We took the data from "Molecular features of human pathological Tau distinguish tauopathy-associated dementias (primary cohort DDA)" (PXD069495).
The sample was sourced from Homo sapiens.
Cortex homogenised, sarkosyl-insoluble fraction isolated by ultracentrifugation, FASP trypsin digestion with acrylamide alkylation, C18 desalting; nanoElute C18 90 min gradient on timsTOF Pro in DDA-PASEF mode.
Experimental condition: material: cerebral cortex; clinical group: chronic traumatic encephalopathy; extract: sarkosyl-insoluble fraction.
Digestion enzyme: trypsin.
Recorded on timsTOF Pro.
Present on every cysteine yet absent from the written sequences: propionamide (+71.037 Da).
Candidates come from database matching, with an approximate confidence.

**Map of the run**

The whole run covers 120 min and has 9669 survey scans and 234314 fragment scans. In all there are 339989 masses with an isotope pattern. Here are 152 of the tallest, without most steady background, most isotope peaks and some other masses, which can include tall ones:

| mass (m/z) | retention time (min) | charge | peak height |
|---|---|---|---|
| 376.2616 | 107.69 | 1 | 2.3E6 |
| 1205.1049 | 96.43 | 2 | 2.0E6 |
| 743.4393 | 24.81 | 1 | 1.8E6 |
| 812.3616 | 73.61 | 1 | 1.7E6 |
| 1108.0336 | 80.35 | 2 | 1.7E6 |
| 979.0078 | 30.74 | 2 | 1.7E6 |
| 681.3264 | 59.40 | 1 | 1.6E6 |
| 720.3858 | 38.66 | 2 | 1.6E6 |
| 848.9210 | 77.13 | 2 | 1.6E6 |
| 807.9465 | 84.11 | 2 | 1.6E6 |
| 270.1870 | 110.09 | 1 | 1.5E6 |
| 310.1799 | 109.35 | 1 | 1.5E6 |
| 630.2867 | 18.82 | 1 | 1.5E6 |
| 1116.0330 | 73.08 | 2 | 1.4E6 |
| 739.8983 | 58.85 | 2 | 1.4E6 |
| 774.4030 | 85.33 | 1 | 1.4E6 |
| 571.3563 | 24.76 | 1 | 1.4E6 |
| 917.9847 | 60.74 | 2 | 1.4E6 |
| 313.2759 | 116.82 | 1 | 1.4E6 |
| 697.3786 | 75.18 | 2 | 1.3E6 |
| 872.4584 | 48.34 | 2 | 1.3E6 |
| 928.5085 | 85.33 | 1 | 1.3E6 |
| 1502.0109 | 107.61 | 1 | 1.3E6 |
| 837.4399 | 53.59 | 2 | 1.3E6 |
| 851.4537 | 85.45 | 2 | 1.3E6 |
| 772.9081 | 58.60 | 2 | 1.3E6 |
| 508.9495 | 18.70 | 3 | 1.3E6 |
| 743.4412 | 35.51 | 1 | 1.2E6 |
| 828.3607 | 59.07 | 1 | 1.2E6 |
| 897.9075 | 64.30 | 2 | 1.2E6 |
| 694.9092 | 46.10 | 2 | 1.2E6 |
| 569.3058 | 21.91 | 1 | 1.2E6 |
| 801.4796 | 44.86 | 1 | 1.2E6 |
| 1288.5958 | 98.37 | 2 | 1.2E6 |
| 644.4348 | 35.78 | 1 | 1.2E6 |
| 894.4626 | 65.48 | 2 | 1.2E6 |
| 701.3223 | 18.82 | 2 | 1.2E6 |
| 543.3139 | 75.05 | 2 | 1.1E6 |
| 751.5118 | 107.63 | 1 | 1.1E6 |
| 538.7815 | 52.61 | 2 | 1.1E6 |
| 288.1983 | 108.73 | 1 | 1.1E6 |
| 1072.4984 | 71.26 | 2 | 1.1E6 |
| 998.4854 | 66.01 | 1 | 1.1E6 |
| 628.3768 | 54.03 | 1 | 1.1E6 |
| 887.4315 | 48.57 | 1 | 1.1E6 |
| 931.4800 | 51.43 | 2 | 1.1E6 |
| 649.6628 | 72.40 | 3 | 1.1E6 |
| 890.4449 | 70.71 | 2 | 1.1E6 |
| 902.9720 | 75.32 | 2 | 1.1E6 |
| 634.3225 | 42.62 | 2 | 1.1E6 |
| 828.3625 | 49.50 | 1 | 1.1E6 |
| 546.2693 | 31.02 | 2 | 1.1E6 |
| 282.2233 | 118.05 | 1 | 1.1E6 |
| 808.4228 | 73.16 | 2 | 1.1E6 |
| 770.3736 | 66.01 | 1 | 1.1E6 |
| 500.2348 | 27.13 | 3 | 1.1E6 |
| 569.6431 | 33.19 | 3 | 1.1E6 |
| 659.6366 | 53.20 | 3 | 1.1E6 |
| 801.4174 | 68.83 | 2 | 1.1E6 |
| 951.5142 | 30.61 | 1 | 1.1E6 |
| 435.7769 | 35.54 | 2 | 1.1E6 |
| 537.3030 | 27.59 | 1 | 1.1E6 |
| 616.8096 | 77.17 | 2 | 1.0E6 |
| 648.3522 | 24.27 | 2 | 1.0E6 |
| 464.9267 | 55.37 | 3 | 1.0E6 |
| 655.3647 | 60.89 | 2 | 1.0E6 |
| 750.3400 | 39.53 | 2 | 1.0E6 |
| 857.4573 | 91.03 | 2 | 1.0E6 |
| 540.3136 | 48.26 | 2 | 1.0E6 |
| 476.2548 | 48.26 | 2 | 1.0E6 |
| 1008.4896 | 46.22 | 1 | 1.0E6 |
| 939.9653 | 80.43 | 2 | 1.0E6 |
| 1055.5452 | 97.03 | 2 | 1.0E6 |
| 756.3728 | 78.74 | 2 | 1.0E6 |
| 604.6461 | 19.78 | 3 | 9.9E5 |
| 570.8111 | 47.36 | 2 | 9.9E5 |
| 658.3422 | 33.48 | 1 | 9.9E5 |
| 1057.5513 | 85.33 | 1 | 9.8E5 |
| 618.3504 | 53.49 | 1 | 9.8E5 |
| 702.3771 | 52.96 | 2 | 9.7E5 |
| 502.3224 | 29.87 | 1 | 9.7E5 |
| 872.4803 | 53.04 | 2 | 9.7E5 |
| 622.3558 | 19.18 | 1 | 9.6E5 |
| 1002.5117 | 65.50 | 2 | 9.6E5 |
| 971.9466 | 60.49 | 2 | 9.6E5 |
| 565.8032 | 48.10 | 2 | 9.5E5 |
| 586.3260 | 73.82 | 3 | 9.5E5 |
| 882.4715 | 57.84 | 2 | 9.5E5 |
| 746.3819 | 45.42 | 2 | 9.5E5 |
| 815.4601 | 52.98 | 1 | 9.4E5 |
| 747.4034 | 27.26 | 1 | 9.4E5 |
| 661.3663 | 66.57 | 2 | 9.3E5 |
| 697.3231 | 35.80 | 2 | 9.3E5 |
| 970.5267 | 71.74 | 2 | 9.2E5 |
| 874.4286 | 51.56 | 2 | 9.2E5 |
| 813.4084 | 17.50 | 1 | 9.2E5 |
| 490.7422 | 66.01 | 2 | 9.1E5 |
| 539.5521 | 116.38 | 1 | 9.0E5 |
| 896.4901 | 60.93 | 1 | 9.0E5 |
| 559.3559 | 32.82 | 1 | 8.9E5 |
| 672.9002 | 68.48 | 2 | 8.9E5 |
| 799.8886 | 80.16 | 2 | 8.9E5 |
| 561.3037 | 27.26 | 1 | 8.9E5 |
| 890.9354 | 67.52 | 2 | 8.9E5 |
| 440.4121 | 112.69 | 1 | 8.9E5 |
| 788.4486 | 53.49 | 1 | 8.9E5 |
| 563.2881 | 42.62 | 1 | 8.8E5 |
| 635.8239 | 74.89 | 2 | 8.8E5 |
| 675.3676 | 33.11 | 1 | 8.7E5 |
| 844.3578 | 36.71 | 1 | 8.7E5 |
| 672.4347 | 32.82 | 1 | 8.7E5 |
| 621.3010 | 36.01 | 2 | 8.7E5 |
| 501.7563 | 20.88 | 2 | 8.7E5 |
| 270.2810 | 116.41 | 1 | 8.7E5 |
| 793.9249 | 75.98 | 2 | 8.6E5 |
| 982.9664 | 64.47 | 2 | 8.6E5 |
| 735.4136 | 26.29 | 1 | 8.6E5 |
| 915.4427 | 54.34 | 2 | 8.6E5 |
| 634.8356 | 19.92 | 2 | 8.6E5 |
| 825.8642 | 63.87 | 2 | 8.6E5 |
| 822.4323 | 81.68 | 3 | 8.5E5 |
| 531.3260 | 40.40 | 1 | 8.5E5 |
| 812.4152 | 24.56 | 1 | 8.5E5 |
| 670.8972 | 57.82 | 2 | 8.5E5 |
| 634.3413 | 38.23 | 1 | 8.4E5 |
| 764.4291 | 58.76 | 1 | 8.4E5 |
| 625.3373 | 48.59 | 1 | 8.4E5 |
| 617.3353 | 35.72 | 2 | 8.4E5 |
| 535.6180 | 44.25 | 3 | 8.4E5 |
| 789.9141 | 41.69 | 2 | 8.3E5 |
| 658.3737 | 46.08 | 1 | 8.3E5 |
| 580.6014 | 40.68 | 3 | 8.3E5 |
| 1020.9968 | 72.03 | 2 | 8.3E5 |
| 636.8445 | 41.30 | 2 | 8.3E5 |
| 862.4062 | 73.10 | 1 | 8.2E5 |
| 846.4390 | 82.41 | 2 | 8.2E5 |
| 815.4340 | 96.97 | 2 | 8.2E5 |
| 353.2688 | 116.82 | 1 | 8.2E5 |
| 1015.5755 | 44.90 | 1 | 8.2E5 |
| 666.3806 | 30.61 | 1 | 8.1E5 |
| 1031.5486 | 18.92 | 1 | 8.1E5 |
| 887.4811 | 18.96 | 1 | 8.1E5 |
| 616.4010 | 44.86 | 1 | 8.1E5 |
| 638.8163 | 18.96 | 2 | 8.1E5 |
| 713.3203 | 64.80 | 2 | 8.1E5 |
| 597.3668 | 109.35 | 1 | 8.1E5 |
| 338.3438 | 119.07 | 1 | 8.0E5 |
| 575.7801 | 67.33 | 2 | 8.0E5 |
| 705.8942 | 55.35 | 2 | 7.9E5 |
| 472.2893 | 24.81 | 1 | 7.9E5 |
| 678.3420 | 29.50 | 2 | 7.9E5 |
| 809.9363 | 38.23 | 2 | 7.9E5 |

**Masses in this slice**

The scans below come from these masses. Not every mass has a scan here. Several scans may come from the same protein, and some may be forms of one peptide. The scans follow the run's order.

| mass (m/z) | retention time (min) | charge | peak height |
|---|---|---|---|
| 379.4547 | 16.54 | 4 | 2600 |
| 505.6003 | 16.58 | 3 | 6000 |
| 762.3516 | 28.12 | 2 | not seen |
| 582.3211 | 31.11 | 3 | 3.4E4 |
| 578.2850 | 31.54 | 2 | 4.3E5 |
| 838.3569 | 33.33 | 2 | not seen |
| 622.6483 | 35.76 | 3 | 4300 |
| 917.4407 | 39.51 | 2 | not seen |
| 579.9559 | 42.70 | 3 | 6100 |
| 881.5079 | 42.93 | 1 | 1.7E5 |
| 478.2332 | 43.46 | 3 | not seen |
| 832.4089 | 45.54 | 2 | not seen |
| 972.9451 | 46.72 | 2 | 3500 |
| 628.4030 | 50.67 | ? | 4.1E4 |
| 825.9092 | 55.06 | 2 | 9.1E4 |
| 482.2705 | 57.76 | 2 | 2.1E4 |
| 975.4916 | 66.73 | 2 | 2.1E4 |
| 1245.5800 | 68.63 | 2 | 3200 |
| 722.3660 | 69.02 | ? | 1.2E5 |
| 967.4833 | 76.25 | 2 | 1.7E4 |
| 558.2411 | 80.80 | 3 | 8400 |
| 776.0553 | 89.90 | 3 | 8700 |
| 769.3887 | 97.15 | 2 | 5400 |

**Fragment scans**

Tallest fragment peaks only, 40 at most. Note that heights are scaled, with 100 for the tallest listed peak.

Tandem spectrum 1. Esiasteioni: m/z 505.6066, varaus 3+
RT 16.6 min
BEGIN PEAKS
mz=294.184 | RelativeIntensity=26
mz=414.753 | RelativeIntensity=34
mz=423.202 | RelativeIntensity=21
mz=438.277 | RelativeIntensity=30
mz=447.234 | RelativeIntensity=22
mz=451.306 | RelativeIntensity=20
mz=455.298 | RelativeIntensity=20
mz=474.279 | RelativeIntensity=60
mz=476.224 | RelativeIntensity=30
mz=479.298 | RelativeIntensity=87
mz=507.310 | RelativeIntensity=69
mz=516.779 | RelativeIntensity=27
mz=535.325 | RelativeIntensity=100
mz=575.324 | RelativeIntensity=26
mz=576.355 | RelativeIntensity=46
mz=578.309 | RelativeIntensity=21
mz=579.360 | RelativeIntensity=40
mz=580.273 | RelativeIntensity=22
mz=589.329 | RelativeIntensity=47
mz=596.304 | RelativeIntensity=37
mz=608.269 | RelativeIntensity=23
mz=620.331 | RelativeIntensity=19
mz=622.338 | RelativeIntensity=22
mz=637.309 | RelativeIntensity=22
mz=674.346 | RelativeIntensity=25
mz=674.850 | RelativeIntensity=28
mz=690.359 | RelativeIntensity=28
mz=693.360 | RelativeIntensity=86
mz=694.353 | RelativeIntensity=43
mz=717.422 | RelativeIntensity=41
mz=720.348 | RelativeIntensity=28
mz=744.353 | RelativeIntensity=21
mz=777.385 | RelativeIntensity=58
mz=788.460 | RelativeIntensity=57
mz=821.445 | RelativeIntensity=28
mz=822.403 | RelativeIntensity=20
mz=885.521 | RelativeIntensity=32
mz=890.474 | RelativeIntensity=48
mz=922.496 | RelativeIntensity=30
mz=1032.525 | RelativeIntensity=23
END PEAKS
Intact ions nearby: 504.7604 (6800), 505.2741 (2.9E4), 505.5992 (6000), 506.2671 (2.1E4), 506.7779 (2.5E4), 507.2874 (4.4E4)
Proposed peptide: APSTHVTKPSFSQK (fairly confident)
Ions assigned:
* 476.22 = b5-H2O
* 596.30 = y5
* 693.36 = y6
* 694.35 = b7
* 821.45 = y7
* 922.50 = y8

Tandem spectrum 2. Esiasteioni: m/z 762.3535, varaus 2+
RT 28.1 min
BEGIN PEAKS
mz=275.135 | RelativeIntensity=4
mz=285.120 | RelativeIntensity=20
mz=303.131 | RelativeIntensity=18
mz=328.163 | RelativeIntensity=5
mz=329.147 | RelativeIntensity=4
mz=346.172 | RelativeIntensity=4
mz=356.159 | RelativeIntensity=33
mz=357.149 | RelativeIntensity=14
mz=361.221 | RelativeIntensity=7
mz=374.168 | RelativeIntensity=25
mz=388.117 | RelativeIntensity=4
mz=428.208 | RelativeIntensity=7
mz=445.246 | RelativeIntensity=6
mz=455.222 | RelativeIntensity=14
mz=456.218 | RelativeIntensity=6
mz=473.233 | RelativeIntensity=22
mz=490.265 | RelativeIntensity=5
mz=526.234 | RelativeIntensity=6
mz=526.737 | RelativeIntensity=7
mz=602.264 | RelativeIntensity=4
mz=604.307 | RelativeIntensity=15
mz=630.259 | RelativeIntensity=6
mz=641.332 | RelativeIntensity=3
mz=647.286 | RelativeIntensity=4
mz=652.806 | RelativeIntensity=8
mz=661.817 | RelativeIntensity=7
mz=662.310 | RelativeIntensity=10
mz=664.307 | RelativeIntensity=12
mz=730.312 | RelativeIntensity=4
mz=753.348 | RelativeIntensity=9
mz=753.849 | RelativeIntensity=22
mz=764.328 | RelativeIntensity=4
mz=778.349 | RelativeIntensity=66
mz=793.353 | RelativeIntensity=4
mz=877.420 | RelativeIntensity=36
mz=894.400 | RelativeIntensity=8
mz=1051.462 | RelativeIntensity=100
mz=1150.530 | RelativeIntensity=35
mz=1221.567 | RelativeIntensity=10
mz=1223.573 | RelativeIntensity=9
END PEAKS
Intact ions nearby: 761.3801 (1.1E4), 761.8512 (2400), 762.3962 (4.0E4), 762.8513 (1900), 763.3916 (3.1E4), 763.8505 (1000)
Proposed peptide: SNTAVCVCNESVR (confident)
Ions assigned:
* 275.14 = a3
* 285.12 = b3-H2O
* 303.13 = b3
* 346.17 = a4
* 356.16 = b4-H2O
* 361.22 = y3
* 374.17 = b4
* 455.22 = b5-H2O
* 473.23 = b5
* 490.27 = y4
* 526.23 = y8++
* 526.74 = y8++ M+1
* 604.31 = y5
* 630.26 = b6-NH3
* 647.29 = b6
* 652.81 = y11-H2O++
* 661.82 = y11++
* 753.35 = parent-H2O++
* 753.85 = parent-NH3++
* 778.35 = y6
* 877.42 = y7
* 1051.46 = y8
* 1150.53 = y9
* 1221.57 = y10

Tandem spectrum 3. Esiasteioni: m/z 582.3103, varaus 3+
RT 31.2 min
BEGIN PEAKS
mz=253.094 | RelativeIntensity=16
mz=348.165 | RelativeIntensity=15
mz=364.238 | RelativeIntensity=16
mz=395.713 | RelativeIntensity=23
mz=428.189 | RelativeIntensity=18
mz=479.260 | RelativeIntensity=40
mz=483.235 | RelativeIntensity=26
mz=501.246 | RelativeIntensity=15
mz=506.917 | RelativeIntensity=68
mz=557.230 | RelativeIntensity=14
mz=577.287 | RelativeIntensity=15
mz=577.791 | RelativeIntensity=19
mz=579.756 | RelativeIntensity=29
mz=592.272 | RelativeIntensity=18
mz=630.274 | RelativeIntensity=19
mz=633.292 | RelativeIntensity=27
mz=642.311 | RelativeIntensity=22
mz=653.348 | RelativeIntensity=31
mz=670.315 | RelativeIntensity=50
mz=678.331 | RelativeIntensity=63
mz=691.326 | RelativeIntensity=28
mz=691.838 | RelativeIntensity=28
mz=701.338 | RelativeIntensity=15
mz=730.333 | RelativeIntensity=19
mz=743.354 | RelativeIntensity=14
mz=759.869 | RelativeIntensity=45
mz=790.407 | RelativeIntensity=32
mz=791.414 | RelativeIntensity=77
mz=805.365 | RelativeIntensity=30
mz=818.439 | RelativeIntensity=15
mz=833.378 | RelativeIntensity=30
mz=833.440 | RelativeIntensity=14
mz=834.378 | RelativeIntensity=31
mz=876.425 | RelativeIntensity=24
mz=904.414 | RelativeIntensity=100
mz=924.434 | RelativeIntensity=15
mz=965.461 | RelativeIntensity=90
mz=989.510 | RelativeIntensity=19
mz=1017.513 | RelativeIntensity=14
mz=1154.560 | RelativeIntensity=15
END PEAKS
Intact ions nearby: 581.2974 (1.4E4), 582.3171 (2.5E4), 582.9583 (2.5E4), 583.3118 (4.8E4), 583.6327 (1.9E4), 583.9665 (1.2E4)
Proposed peptide: LIHDLPEHHYETLK (confident)
Ions assigned:
* 479.26 = b4
* 506.92 = y12+++
* 577.29 = y9++
* 577.79 = y9++ M+1
* 653.35 = y5
* 743.35 = b12++
* 759.87 = y12++
* 790.41 = y6
* 818.44 = b7

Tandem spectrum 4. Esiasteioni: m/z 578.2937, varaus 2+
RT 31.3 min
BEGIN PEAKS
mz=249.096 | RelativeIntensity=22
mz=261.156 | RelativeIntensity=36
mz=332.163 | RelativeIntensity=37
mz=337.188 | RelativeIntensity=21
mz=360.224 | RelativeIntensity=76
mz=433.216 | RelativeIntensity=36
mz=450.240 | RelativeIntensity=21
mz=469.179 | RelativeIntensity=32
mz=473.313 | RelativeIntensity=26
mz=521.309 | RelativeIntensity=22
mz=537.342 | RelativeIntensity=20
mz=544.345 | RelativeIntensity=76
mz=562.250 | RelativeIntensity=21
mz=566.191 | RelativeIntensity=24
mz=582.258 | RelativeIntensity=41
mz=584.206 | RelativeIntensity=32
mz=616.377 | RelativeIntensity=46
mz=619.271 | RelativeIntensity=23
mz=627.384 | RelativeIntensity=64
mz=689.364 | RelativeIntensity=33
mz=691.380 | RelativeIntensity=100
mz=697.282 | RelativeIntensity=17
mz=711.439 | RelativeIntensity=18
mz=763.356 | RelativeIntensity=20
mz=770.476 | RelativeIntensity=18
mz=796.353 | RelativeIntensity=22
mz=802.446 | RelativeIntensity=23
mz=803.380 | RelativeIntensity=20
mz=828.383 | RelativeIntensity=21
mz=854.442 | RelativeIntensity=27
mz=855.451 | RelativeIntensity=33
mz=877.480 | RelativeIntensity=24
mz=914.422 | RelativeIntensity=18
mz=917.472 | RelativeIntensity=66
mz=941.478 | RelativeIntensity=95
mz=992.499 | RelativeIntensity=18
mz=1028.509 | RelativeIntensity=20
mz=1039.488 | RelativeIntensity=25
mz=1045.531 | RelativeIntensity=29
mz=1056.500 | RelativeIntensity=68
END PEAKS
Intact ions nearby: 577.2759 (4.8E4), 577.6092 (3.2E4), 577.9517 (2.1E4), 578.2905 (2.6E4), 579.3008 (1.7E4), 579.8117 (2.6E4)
Proposed peptide: [-17.0265]-QHALCVGVM[+15.9949]K (fairly confident)
Ions assigned:
* 249.10 = b2
* 433.22 = b4
* 450.24 = y4
* 763.36 = b7

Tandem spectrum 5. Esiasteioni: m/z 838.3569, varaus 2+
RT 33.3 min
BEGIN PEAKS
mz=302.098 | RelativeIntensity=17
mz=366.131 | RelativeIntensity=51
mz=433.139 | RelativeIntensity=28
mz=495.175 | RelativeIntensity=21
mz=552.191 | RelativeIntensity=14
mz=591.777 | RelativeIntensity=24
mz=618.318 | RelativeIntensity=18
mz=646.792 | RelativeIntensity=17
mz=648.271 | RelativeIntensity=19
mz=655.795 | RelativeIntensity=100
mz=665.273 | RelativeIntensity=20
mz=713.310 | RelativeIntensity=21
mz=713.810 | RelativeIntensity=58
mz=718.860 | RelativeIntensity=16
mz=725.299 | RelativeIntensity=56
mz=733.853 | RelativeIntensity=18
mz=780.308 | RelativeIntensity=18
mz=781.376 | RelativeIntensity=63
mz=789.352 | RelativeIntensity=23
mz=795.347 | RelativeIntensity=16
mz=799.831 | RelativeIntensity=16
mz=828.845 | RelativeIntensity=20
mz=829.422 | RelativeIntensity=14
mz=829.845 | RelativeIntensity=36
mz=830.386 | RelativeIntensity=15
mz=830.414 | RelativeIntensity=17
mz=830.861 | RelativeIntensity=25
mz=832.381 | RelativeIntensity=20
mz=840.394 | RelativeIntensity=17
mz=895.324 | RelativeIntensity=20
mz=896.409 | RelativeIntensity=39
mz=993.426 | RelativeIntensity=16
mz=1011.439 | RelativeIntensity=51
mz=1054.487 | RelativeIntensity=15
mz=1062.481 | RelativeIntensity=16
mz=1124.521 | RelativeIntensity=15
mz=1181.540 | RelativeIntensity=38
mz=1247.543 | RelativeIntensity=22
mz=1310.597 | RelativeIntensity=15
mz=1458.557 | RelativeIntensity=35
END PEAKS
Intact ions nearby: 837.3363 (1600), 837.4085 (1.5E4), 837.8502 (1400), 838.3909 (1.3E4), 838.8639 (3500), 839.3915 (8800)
Proposed peptide: SYDEGLDDYREDAK (confident)
Ions assigned:
* 302.10 = internal-DEG
* 366.13 = b3
* 495.18 = b4
* 552.19 = b5
* 618.32 = y5
* 646.79 = y11-H2O++
* 655.80 = y11++
* 665.27 = b6
* 713.31 = y12++
* 780.31 = b7
* 781.38 = y6
* 829.85 = parent-NH3++
* 895.32 = b8
* 896.41 = y7
* 993.43 = y8-H2O
* 1011.44 = y8
* 1124.52 = y9
* 1181.54 = y10
* 1310.60 = y11
* 1458.56 = b12

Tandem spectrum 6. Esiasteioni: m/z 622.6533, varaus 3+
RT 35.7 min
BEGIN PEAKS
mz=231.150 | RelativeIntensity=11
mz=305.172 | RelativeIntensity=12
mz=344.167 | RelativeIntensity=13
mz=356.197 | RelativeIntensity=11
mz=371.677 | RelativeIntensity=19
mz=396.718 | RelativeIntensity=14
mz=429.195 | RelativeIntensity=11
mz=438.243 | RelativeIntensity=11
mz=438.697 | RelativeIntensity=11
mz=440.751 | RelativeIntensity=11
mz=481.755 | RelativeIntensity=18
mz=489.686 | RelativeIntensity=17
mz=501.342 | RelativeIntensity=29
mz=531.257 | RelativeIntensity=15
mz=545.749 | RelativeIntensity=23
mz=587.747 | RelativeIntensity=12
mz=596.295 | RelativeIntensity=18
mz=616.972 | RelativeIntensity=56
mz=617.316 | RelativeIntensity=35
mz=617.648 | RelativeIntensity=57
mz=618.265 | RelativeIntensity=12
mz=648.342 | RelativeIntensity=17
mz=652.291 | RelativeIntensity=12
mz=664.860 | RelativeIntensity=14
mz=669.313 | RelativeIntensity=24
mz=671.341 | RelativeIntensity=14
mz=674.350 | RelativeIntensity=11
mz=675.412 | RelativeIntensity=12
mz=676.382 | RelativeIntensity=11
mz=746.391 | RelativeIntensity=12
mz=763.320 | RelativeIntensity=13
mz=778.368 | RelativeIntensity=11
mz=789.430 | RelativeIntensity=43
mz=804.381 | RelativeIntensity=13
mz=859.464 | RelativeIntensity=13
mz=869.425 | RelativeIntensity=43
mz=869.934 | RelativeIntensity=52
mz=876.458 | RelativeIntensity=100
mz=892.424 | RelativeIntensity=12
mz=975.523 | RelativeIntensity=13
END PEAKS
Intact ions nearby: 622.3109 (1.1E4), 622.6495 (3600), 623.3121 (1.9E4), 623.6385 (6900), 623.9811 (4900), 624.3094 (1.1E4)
Proposed peptide: KFDEKENVSNCIQLK (confident)
Ions assigned:
* 501.34 = y4
* 596.30 = b10++
* 616.97 = parent-NH3+++
* 648.34 = b5
* 664.86 = y11-H2O++
* 789.43 = y6
* 869.43 = y14++
* 869.93 = y14++ M+1
* 876.46 = y7
* 975.52 = y8

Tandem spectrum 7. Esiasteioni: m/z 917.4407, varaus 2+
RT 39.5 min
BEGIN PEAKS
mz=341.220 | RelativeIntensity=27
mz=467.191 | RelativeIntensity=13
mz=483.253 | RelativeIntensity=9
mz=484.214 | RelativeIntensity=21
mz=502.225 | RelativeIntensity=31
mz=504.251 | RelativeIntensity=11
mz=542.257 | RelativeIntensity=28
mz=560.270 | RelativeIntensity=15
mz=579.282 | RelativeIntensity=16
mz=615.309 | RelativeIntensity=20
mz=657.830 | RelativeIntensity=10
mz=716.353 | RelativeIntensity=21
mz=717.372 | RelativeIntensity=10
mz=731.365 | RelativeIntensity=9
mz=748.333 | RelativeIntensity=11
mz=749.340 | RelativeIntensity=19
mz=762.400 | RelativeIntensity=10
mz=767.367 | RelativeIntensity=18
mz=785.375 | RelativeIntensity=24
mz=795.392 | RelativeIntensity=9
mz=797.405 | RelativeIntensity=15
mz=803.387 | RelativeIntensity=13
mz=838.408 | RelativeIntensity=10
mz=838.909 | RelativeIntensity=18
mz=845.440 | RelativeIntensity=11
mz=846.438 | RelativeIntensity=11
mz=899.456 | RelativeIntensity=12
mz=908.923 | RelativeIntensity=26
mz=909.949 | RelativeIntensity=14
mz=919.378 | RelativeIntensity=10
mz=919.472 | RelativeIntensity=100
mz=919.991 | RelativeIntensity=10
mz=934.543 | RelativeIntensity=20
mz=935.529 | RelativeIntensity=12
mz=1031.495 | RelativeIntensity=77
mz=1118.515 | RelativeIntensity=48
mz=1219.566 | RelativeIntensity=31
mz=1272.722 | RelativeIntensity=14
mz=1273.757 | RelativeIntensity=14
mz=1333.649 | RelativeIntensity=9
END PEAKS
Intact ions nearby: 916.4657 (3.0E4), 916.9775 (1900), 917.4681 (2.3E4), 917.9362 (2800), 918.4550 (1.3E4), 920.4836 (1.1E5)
Proposed peptide: SASQGALTSPSVSFSN[+0.9840]HR (leaning) / SASQGALTSPSVSFSNHR[+0.9840] (doubtful)
Ions assigned, taking the likeliest candidate:
* 484.21 = b6-H2O
* 502.23 = b6
* 615.31 = b7
* 657.83 = y12-H2O++
* 716.35 = b8
* 748.33 = y6
* 785.38 = b9-H2O
* 803.39 = b9
* 838.41 = y16++
* 838.91 = y16++ M+1
* 908.92 = parent-NH3++
* 1031.50 = y9
* 1118.52 = y10
* 1219.57 = y11

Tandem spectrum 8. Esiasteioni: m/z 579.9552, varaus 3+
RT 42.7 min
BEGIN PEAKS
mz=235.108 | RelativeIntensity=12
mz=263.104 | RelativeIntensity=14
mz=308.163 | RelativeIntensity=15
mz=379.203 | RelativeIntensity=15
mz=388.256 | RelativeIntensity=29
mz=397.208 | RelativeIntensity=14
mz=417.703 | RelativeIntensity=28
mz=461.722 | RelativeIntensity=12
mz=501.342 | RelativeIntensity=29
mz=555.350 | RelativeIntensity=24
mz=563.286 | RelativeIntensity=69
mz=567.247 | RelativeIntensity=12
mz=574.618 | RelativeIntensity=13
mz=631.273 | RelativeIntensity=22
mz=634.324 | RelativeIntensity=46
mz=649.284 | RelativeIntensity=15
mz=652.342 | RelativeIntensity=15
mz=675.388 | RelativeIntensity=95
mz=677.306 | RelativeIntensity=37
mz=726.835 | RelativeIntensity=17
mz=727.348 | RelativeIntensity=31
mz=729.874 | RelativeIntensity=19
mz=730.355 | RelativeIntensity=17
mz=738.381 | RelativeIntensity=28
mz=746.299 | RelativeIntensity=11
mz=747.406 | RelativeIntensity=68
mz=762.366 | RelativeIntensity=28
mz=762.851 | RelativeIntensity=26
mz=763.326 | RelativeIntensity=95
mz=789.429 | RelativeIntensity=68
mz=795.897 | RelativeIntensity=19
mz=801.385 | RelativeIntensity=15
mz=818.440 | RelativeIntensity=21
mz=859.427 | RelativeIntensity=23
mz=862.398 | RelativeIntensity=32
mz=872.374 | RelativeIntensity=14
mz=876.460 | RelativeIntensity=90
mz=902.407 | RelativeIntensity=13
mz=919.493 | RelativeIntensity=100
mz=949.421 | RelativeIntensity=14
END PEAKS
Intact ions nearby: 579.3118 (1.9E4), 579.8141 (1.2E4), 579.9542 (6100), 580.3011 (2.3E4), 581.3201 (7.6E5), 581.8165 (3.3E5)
Relative to scan 6, the neutral mass is about 128.09 Da lighter. Shared peaks include scan 6's y4, y6 and y7.
Proposed peptide: FDEKENVSNCIQLK (confident)
Ions assigned:
* 235.11 = a2
* 263.10 = b2
* 388.26 = y3
* 501.34 = y4
* 631.27 = b5-H2O
* 649.28 = b5
* 675.39 = y5
* 729.87 = y12-NH3++
* 738.38 = y12++
* 746.30 = b6-NH3
* 763.33 = b6
* 789.43 = y6
* 795.90 = y13++
* 859.43 = y7-NH3
* 862.40 = b7
* 876.46 = y7
* 949.42 = b8

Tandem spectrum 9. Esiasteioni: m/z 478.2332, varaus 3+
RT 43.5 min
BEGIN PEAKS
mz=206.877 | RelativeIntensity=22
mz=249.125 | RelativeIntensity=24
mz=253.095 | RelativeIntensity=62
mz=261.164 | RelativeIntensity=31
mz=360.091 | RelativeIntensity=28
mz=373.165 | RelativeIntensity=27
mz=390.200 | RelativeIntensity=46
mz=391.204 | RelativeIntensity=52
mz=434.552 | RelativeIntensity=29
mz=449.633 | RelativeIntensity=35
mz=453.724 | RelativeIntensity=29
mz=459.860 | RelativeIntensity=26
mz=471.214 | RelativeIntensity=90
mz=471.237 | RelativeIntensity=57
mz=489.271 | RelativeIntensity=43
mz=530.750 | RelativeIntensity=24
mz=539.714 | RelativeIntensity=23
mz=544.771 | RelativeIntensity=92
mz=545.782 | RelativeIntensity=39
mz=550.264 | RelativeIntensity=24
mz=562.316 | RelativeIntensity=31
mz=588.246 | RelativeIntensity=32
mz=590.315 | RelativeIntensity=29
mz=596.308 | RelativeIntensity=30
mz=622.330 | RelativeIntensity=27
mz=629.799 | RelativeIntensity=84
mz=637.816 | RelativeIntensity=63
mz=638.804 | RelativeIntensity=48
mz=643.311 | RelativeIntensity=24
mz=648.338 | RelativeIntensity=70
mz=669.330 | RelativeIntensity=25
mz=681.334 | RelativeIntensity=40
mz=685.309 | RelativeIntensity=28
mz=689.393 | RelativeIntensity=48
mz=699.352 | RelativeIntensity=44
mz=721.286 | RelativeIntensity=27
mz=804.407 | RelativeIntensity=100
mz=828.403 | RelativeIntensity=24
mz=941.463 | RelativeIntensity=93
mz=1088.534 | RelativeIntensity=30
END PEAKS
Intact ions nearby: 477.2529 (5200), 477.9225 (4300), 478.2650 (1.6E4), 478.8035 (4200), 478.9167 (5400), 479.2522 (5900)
Proposed peptide: SAWFHDVTVENK (confident)
Ions assigned:
* 373.17 = y3-NH3
* 390.20 = y3
* 471.21 = internal-WFH
* 471.24 = y8++
* 489.27 = y4
* 544.77 = y9++
* 590.32 = y5
* 637.82 = y10++
* 689.39 = y6
* 804.41 = y7
* 941.46 = y8
* 1088.53 = y9

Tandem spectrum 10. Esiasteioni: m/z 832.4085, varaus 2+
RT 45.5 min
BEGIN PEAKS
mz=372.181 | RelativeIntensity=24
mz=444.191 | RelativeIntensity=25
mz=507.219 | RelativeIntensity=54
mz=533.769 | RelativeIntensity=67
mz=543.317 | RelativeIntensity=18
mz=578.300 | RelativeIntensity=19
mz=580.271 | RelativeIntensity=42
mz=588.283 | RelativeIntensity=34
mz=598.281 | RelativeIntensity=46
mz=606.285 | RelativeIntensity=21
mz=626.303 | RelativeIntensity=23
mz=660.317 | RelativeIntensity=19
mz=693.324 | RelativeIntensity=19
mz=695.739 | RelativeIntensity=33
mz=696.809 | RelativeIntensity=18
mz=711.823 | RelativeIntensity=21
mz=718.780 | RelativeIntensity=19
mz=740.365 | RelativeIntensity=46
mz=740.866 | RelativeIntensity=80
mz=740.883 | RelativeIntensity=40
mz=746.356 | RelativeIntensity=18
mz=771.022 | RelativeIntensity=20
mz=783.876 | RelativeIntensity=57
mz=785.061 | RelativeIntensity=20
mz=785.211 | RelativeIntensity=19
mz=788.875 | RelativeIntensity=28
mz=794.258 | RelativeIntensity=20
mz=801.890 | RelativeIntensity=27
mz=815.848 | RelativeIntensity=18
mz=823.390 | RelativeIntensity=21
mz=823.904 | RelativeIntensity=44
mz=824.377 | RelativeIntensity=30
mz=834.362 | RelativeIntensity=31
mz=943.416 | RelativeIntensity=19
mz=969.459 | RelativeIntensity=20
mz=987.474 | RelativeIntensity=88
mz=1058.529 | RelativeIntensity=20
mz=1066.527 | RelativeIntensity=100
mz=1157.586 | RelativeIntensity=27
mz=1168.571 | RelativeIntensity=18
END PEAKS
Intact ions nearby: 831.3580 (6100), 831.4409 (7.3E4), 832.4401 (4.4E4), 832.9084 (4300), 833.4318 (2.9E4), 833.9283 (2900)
Proposed peptide: GSNFTVAPSVVNSDNR (tentative)
Ions assigned:
* 507.22 = b5
* 588.28 = b6-H2O
* 606.29 = b6
* 823.39 = parent-H2O++
* 823.90 = parent-NH3++
* 969.46 = y9-H2O
* 987.47 = y9
* 1058.53 = y10
* 1157.59 = y11

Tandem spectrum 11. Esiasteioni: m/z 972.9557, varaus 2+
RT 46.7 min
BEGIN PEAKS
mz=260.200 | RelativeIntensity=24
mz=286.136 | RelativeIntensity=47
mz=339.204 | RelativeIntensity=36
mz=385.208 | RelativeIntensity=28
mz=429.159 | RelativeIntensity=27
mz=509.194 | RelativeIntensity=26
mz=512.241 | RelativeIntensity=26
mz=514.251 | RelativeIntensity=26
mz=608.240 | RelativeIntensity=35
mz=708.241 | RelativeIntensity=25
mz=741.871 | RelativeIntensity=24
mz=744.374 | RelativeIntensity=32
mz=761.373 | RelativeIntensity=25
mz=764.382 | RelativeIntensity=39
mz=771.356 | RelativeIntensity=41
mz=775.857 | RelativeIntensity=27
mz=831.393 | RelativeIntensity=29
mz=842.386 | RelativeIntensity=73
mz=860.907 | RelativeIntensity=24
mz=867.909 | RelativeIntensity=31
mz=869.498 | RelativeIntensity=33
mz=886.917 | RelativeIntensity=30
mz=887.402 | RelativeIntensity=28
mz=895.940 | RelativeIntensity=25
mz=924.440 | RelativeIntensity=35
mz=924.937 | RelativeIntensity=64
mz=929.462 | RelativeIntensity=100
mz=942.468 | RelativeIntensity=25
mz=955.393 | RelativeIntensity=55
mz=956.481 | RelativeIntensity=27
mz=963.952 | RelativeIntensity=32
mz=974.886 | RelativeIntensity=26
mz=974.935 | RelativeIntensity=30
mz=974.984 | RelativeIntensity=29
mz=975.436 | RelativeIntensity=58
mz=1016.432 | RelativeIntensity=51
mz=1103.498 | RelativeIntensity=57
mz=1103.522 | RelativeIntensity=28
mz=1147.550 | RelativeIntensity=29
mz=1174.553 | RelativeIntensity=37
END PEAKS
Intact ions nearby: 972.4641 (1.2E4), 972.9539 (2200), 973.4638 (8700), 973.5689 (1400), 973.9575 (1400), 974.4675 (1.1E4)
Proposed peptide: EGVVEGAEACPASEEALGR (fairly confident)
Ions assigned:
* 286.14 = b3
* 385.21 = b4
* 514.25 = b5
* 761.37 = y7
* 771.36 = b8
* 842.39 = b9
* 929.46 = y9
* 963.95 = parent-H2O++
* 1016.43 = b10
* 1103.52 = y10
* 1174.55 = y11

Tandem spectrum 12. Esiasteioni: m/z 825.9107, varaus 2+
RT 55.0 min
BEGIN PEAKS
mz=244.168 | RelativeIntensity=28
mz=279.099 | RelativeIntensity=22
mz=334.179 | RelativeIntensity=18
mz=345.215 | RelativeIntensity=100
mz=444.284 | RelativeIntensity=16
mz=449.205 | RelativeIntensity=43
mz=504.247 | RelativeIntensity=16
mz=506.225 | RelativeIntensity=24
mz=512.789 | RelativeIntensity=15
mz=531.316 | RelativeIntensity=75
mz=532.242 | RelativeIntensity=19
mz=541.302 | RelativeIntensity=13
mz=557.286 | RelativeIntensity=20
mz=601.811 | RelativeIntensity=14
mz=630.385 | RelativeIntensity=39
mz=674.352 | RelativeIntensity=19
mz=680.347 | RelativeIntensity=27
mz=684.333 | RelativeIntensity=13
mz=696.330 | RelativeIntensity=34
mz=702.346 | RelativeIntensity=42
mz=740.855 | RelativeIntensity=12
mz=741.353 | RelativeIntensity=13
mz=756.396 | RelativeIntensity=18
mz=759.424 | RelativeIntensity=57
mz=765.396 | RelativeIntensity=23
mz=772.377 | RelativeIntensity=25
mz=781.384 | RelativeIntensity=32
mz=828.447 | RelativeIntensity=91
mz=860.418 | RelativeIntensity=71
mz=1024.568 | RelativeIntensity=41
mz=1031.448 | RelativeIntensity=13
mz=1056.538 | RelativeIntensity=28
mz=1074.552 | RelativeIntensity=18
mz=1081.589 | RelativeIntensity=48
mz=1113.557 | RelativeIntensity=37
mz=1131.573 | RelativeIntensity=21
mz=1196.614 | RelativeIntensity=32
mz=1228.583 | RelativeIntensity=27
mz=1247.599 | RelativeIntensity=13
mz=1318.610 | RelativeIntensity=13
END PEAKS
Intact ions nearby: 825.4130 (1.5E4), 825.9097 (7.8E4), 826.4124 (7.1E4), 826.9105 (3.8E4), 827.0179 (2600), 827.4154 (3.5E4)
Proposed peptide: unassigned

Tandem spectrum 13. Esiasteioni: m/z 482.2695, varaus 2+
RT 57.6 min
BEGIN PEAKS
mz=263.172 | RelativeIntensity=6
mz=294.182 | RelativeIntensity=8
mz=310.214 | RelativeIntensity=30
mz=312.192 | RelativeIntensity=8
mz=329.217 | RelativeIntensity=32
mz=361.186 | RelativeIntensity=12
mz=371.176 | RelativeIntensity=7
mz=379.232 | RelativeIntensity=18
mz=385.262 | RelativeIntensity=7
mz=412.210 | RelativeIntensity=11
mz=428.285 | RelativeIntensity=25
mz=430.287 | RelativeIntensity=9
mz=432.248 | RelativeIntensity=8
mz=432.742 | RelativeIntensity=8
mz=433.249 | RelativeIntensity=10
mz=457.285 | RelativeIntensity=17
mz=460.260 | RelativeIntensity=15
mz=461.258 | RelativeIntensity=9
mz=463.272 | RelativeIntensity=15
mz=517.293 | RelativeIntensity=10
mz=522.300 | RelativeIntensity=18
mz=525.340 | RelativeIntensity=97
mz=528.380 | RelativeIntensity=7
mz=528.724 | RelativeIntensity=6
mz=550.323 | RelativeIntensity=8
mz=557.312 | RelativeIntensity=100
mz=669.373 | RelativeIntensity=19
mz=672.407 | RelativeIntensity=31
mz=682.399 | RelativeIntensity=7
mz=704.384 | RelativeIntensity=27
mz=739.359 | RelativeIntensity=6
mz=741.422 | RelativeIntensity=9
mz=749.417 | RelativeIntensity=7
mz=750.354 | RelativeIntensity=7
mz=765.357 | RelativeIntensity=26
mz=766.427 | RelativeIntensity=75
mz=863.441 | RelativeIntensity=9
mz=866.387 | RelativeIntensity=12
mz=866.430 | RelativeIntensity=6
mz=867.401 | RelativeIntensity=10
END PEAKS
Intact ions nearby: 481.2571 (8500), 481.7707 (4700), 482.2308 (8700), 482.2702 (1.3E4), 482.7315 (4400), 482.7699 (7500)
Proposed peptide: AVFPAAFAAV (doubtful)
Ions assigned:
* 557.31 = b6
* 704.38 = b7

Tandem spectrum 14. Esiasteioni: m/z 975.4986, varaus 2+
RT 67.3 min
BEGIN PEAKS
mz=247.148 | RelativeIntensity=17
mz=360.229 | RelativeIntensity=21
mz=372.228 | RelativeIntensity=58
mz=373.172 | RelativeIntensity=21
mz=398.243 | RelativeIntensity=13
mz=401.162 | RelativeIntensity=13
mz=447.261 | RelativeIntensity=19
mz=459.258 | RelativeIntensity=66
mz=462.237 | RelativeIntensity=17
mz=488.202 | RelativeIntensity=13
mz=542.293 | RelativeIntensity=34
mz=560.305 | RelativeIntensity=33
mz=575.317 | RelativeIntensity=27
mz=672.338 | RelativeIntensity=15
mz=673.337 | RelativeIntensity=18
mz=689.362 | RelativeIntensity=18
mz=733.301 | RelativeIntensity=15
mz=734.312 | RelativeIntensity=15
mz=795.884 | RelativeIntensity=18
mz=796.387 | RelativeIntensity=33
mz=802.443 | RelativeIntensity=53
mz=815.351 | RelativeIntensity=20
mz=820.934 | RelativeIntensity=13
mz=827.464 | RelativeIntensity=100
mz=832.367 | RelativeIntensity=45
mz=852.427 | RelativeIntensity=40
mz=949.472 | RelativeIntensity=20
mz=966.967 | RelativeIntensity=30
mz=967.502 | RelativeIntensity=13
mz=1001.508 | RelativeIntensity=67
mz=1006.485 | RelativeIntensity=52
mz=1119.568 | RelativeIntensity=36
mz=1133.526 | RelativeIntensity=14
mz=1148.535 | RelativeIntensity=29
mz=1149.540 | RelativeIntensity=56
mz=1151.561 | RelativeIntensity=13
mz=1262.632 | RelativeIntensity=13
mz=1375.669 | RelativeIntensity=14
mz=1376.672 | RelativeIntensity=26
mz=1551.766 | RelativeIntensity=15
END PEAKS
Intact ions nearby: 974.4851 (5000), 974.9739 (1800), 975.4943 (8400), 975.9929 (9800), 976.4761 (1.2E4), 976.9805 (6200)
Proposed peptide: FVLSGANIM[+15.9949]CPGLTSPGAK (confident)
Ions assigned:
* 247.15 = b2
* 360.23 = b3
* 372.23 = y4
* 447.26 = b4
* 459.26 = y5
* 542.29 = y6-H2O
* 560.31 = y6
* 575.32 = b6
* 672.34 = b7-NH3
* 689.36 = b7
* 795.88 = y16++
* 796.39 = y16++ M+1
* 802.44 = b8
* 827.46 = y9
* 852.43 = y17++
* 949.47 = b9
* 1001.51 = y10
* 1148.54 = y11
* 1375.67 = y13

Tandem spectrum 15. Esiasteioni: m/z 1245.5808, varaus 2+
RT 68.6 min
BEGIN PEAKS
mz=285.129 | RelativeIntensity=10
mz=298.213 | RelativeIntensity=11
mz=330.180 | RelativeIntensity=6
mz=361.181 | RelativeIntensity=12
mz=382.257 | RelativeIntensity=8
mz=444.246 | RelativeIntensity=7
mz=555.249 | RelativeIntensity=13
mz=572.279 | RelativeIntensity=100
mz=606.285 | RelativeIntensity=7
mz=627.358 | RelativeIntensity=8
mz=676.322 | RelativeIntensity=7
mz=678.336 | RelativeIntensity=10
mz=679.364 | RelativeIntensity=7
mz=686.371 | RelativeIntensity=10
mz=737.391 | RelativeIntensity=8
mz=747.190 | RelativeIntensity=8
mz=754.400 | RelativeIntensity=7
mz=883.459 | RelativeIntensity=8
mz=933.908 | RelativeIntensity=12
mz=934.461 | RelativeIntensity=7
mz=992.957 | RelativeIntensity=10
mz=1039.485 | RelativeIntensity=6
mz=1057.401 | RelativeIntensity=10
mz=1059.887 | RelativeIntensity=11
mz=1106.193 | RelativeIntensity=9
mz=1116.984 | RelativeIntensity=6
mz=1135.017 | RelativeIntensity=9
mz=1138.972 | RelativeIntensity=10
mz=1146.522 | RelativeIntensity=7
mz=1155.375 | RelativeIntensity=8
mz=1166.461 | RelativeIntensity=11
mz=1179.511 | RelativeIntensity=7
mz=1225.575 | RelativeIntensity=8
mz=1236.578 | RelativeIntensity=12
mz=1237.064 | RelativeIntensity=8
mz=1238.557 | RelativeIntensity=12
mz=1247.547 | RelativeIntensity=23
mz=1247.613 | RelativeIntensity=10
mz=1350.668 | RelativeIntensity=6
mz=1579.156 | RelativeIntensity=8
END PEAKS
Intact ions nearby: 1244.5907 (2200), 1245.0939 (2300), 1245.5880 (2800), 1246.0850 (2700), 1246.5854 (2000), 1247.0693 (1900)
Proposed peptide: ILAVNDQETGSDTTCWLPNDAR (leaning)
Ions assigned:
* 298.21 = b3
* 361.18 = y3
* 555.25 = y5-NH3
* 572.28 = y5
* 737.39 = b7-NH3
* 754.40 = b7
* 883.46 = b8
* 1146.52 = y9
* 1225.58 = b12-H2O
* 1236.58 = parent-H2O++
* 1237.06 = parent-NH3++

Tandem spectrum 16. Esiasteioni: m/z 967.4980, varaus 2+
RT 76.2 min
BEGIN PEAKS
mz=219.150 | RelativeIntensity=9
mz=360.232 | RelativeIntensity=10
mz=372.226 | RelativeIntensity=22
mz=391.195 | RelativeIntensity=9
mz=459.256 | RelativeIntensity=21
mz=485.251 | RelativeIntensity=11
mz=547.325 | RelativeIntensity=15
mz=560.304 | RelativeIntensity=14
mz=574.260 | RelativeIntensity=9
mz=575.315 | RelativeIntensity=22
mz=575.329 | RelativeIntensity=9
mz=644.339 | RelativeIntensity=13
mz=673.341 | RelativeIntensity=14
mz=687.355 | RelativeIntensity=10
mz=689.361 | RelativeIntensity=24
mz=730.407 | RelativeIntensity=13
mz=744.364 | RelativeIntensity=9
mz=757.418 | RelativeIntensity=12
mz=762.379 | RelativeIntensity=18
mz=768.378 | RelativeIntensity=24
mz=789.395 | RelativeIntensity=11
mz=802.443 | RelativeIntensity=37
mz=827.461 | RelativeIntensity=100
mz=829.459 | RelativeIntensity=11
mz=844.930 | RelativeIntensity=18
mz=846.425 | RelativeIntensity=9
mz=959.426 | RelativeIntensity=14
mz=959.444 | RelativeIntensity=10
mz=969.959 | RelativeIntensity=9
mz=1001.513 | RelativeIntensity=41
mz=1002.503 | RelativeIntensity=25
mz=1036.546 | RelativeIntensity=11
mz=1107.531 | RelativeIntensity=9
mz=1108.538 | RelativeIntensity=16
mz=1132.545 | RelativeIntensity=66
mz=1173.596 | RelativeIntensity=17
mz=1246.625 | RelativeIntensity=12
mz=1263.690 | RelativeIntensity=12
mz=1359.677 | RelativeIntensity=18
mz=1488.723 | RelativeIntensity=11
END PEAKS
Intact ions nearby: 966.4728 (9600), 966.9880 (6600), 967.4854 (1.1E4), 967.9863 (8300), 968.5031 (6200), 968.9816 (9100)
Relative to scan 14, this peptide measures about 16.00 Da lighter. Recurring here: scan 14's b6, b7, b8, y4, y5, y6, y9 and y10. Moved by the same mass: that scan's y11 to 1132.55, y13 to 1359.68.
Proposed peptide: FVLSGANIMCPGLTSPGAK (confident)
Ions assigned:
* 219.15 = a2
* 360.23 = b3
* 372.23 = y4
* 459.26 = y5
* 547.33 = a6
* 560.30 = y6
* 575.32 = b6
* 689.36 = b7
* 730.41 = y8
* 744.36 = y15++
* 802.44 = b8
* 827.46 = y9
* 1001.51 = y10
* 1107.53 = b10
* 1132.55 = y11
* 1359.68 = y13

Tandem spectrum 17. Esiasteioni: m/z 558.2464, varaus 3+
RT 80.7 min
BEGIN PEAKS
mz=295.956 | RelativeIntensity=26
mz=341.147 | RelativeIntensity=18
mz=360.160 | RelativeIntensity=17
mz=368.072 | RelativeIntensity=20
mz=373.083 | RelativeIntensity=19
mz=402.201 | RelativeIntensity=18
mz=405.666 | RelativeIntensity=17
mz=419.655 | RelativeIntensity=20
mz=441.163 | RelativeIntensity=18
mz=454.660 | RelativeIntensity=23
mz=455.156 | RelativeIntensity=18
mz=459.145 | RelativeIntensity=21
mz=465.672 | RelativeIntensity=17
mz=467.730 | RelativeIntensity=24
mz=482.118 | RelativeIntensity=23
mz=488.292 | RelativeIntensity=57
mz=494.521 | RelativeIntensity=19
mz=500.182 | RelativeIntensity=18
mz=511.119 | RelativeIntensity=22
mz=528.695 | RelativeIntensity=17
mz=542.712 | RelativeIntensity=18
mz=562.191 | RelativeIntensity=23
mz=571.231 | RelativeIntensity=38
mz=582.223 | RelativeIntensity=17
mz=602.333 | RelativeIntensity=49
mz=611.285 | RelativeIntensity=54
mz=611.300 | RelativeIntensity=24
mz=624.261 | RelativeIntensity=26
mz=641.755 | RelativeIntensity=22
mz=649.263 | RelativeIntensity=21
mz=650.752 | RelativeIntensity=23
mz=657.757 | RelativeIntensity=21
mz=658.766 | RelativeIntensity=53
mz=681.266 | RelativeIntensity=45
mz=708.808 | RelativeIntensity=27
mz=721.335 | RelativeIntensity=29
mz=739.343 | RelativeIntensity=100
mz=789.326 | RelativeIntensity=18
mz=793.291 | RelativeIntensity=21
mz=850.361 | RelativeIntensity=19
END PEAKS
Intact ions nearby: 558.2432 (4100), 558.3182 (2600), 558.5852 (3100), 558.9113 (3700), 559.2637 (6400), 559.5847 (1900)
Proposed peptide: none found

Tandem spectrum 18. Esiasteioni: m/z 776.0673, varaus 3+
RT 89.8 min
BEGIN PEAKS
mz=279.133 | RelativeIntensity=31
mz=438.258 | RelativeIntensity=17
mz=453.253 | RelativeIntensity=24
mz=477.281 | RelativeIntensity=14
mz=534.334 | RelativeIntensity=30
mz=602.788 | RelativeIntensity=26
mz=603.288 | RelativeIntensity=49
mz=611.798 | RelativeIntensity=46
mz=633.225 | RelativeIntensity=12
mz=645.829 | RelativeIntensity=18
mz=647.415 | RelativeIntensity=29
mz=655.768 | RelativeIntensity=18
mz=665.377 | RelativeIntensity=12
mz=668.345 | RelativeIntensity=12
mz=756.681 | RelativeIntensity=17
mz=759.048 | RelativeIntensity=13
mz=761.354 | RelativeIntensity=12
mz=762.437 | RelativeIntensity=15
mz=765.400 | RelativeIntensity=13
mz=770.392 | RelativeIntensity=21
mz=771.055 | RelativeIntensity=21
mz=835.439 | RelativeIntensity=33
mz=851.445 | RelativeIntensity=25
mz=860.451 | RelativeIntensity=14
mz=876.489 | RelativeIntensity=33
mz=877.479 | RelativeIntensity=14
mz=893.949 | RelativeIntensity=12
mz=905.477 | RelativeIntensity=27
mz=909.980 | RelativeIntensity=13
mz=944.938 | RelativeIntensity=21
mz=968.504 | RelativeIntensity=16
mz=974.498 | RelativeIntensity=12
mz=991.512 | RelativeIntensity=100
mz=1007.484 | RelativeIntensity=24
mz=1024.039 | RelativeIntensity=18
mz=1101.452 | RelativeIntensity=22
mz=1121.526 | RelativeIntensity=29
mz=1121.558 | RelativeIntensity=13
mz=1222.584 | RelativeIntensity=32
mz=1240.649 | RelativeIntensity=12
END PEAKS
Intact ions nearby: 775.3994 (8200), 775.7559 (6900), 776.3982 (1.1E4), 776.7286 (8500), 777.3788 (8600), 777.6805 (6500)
Proposed peptide: SRM[+15.9949]LRFPSGSSSPNILASFAGK (doubtful)
Ions assigned:
* 602.79 = b11-H2O++
* 603.29 = b11-NH3++
* 611.80 = b11++
* 668.35 = y14++
* 770.39 = parent-NH3+++
* 968.50 = y19++
* 974.50 = b8-NH3
* 991.51 = b8
* 1222.58 = b11

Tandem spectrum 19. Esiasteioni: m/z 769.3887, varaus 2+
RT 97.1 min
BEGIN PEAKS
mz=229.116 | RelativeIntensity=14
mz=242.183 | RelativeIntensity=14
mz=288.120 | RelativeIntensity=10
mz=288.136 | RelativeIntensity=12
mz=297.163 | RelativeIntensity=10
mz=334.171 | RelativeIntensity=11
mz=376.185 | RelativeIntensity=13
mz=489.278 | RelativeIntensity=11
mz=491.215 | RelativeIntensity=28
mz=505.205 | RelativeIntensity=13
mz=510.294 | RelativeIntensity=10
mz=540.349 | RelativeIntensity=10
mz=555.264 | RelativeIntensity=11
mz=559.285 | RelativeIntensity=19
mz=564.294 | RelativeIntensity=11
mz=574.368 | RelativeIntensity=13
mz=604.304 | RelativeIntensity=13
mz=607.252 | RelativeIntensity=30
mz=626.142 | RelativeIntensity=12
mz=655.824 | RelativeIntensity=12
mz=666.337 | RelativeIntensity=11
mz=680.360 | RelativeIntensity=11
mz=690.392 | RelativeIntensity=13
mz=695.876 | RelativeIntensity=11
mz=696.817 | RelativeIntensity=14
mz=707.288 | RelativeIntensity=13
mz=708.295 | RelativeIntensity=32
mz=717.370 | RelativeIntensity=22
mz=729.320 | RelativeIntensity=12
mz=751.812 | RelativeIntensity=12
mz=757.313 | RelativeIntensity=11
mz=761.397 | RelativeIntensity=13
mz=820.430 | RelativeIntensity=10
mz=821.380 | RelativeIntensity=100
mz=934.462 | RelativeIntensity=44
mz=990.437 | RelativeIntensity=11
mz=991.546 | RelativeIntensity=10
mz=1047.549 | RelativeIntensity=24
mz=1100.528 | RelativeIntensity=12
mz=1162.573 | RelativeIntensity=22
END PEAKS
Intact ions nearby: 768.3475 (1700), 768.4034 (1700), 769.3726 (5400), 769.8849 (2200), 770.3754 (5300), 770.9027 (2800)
Proposed peptide: DLFDLILTCEER (confident)
Ions assigned:
* 229.12 = b2
* 376.19 = b3
* 491.22 = b4
* 604.30 = b5
* 607.25 = y4
* 708.30 = y5
* 717.37 = b6
* 821.38 = y6
* 934.46 = y7
* 1047.55 = y8
* 1162.57 = y9

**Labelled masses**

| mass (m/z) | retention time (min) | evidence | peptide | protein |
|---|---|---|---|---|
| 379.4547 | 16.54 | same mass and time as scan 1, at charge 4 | APSTHVTKPSFSQK | ARHGAP21 |
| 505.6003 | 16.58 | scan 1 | APSTHVTKPSFSQK | ARHGAP21 |
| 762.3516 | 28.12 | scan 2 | SNTAVCVCNESVR | ARHGAP21 |
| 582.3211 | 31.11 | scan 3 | LIHDLPEHHYETLK | ARHGAP21 |
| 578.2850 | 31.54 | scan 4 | [-17.0265]-QHALCVGVM[+15.9949]K | MCTS1 (or a close relative) |
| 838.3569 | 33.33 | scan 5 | SYDEGLDDYREDAK | ARHGAP21 |
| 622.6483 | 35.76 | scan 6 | KFDEKENVSNCIQLK | MCTS1 |
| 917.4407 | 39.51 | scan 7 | SASQGALTSPSVSFSN[+0.9840]HR (uncertain) | ARHGAP21, if the peptide is right |
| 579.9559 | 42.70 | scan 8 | FDEKENVSNCIQLK | MCTS1 |
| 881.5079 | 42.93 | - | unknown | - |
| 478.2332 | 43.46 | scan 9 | SAWFHDVTVENK | GABRD |
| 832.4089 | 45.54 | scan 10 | GSNFTVAPSVVNSDNR (uncertain) | ARHGAP21, if the peptide is right |
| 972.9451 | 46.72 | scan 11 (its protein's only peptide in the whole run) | EGVVEGAEACPASEEALGR | RUSC2 (rests on one peptide) |
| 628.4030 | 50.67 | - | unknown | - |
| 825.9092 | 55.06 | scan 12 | unknown | - |
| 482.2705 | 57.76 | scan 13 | AVFPAAFAAV (only a guess) | GABRD, if the peptide is right |
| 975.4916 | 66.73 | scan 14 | FVLSGANIM[+15.9949]CPGLTSPGAK | MCTS1 (or a close relative) |
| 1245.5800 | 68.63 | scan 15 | ILAVNDQETGSDTTCWLPNDAR (uncertain) | ARHGAP21, if the peptide is right |
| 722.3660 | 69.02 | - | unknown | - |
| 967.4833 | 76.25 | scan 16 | FVLSGANIMCPGLTSPGAK | MCTS1 (or a close relative) |
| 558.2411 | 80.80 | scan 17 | unknown | - |
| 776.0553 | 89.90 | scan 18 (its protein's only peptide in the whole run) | SRM[+15.9949]LRFPSGSSSPNILASFAGK (only a guess) | CCDC80, if the peptide is right (rests on one peptide) |
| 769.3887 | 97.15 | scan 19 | DLFDLILTCEER | SSU72 |

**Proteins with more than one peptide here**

- Scans 1, 2, 3 and 5: 4 peptides of Rho GTPase-activating protein 21 (ARHGAP21, Q5T5U3). These scans cover residues 260-272, 628-641, 881-894 and 1262-1275 of its 1958 residues. Scans 7, 10 and 15 may belong here too.
- Scans 4, 6, 8, 14 and 16: 4 peptides of Malignant T-cell-amplified sequence 1 (MCTS1, Q9ULC4). These scans cover residues 4-18, 104-122 and 140-149 of its 181 residues. 2 of the peptides could also come from a close relative.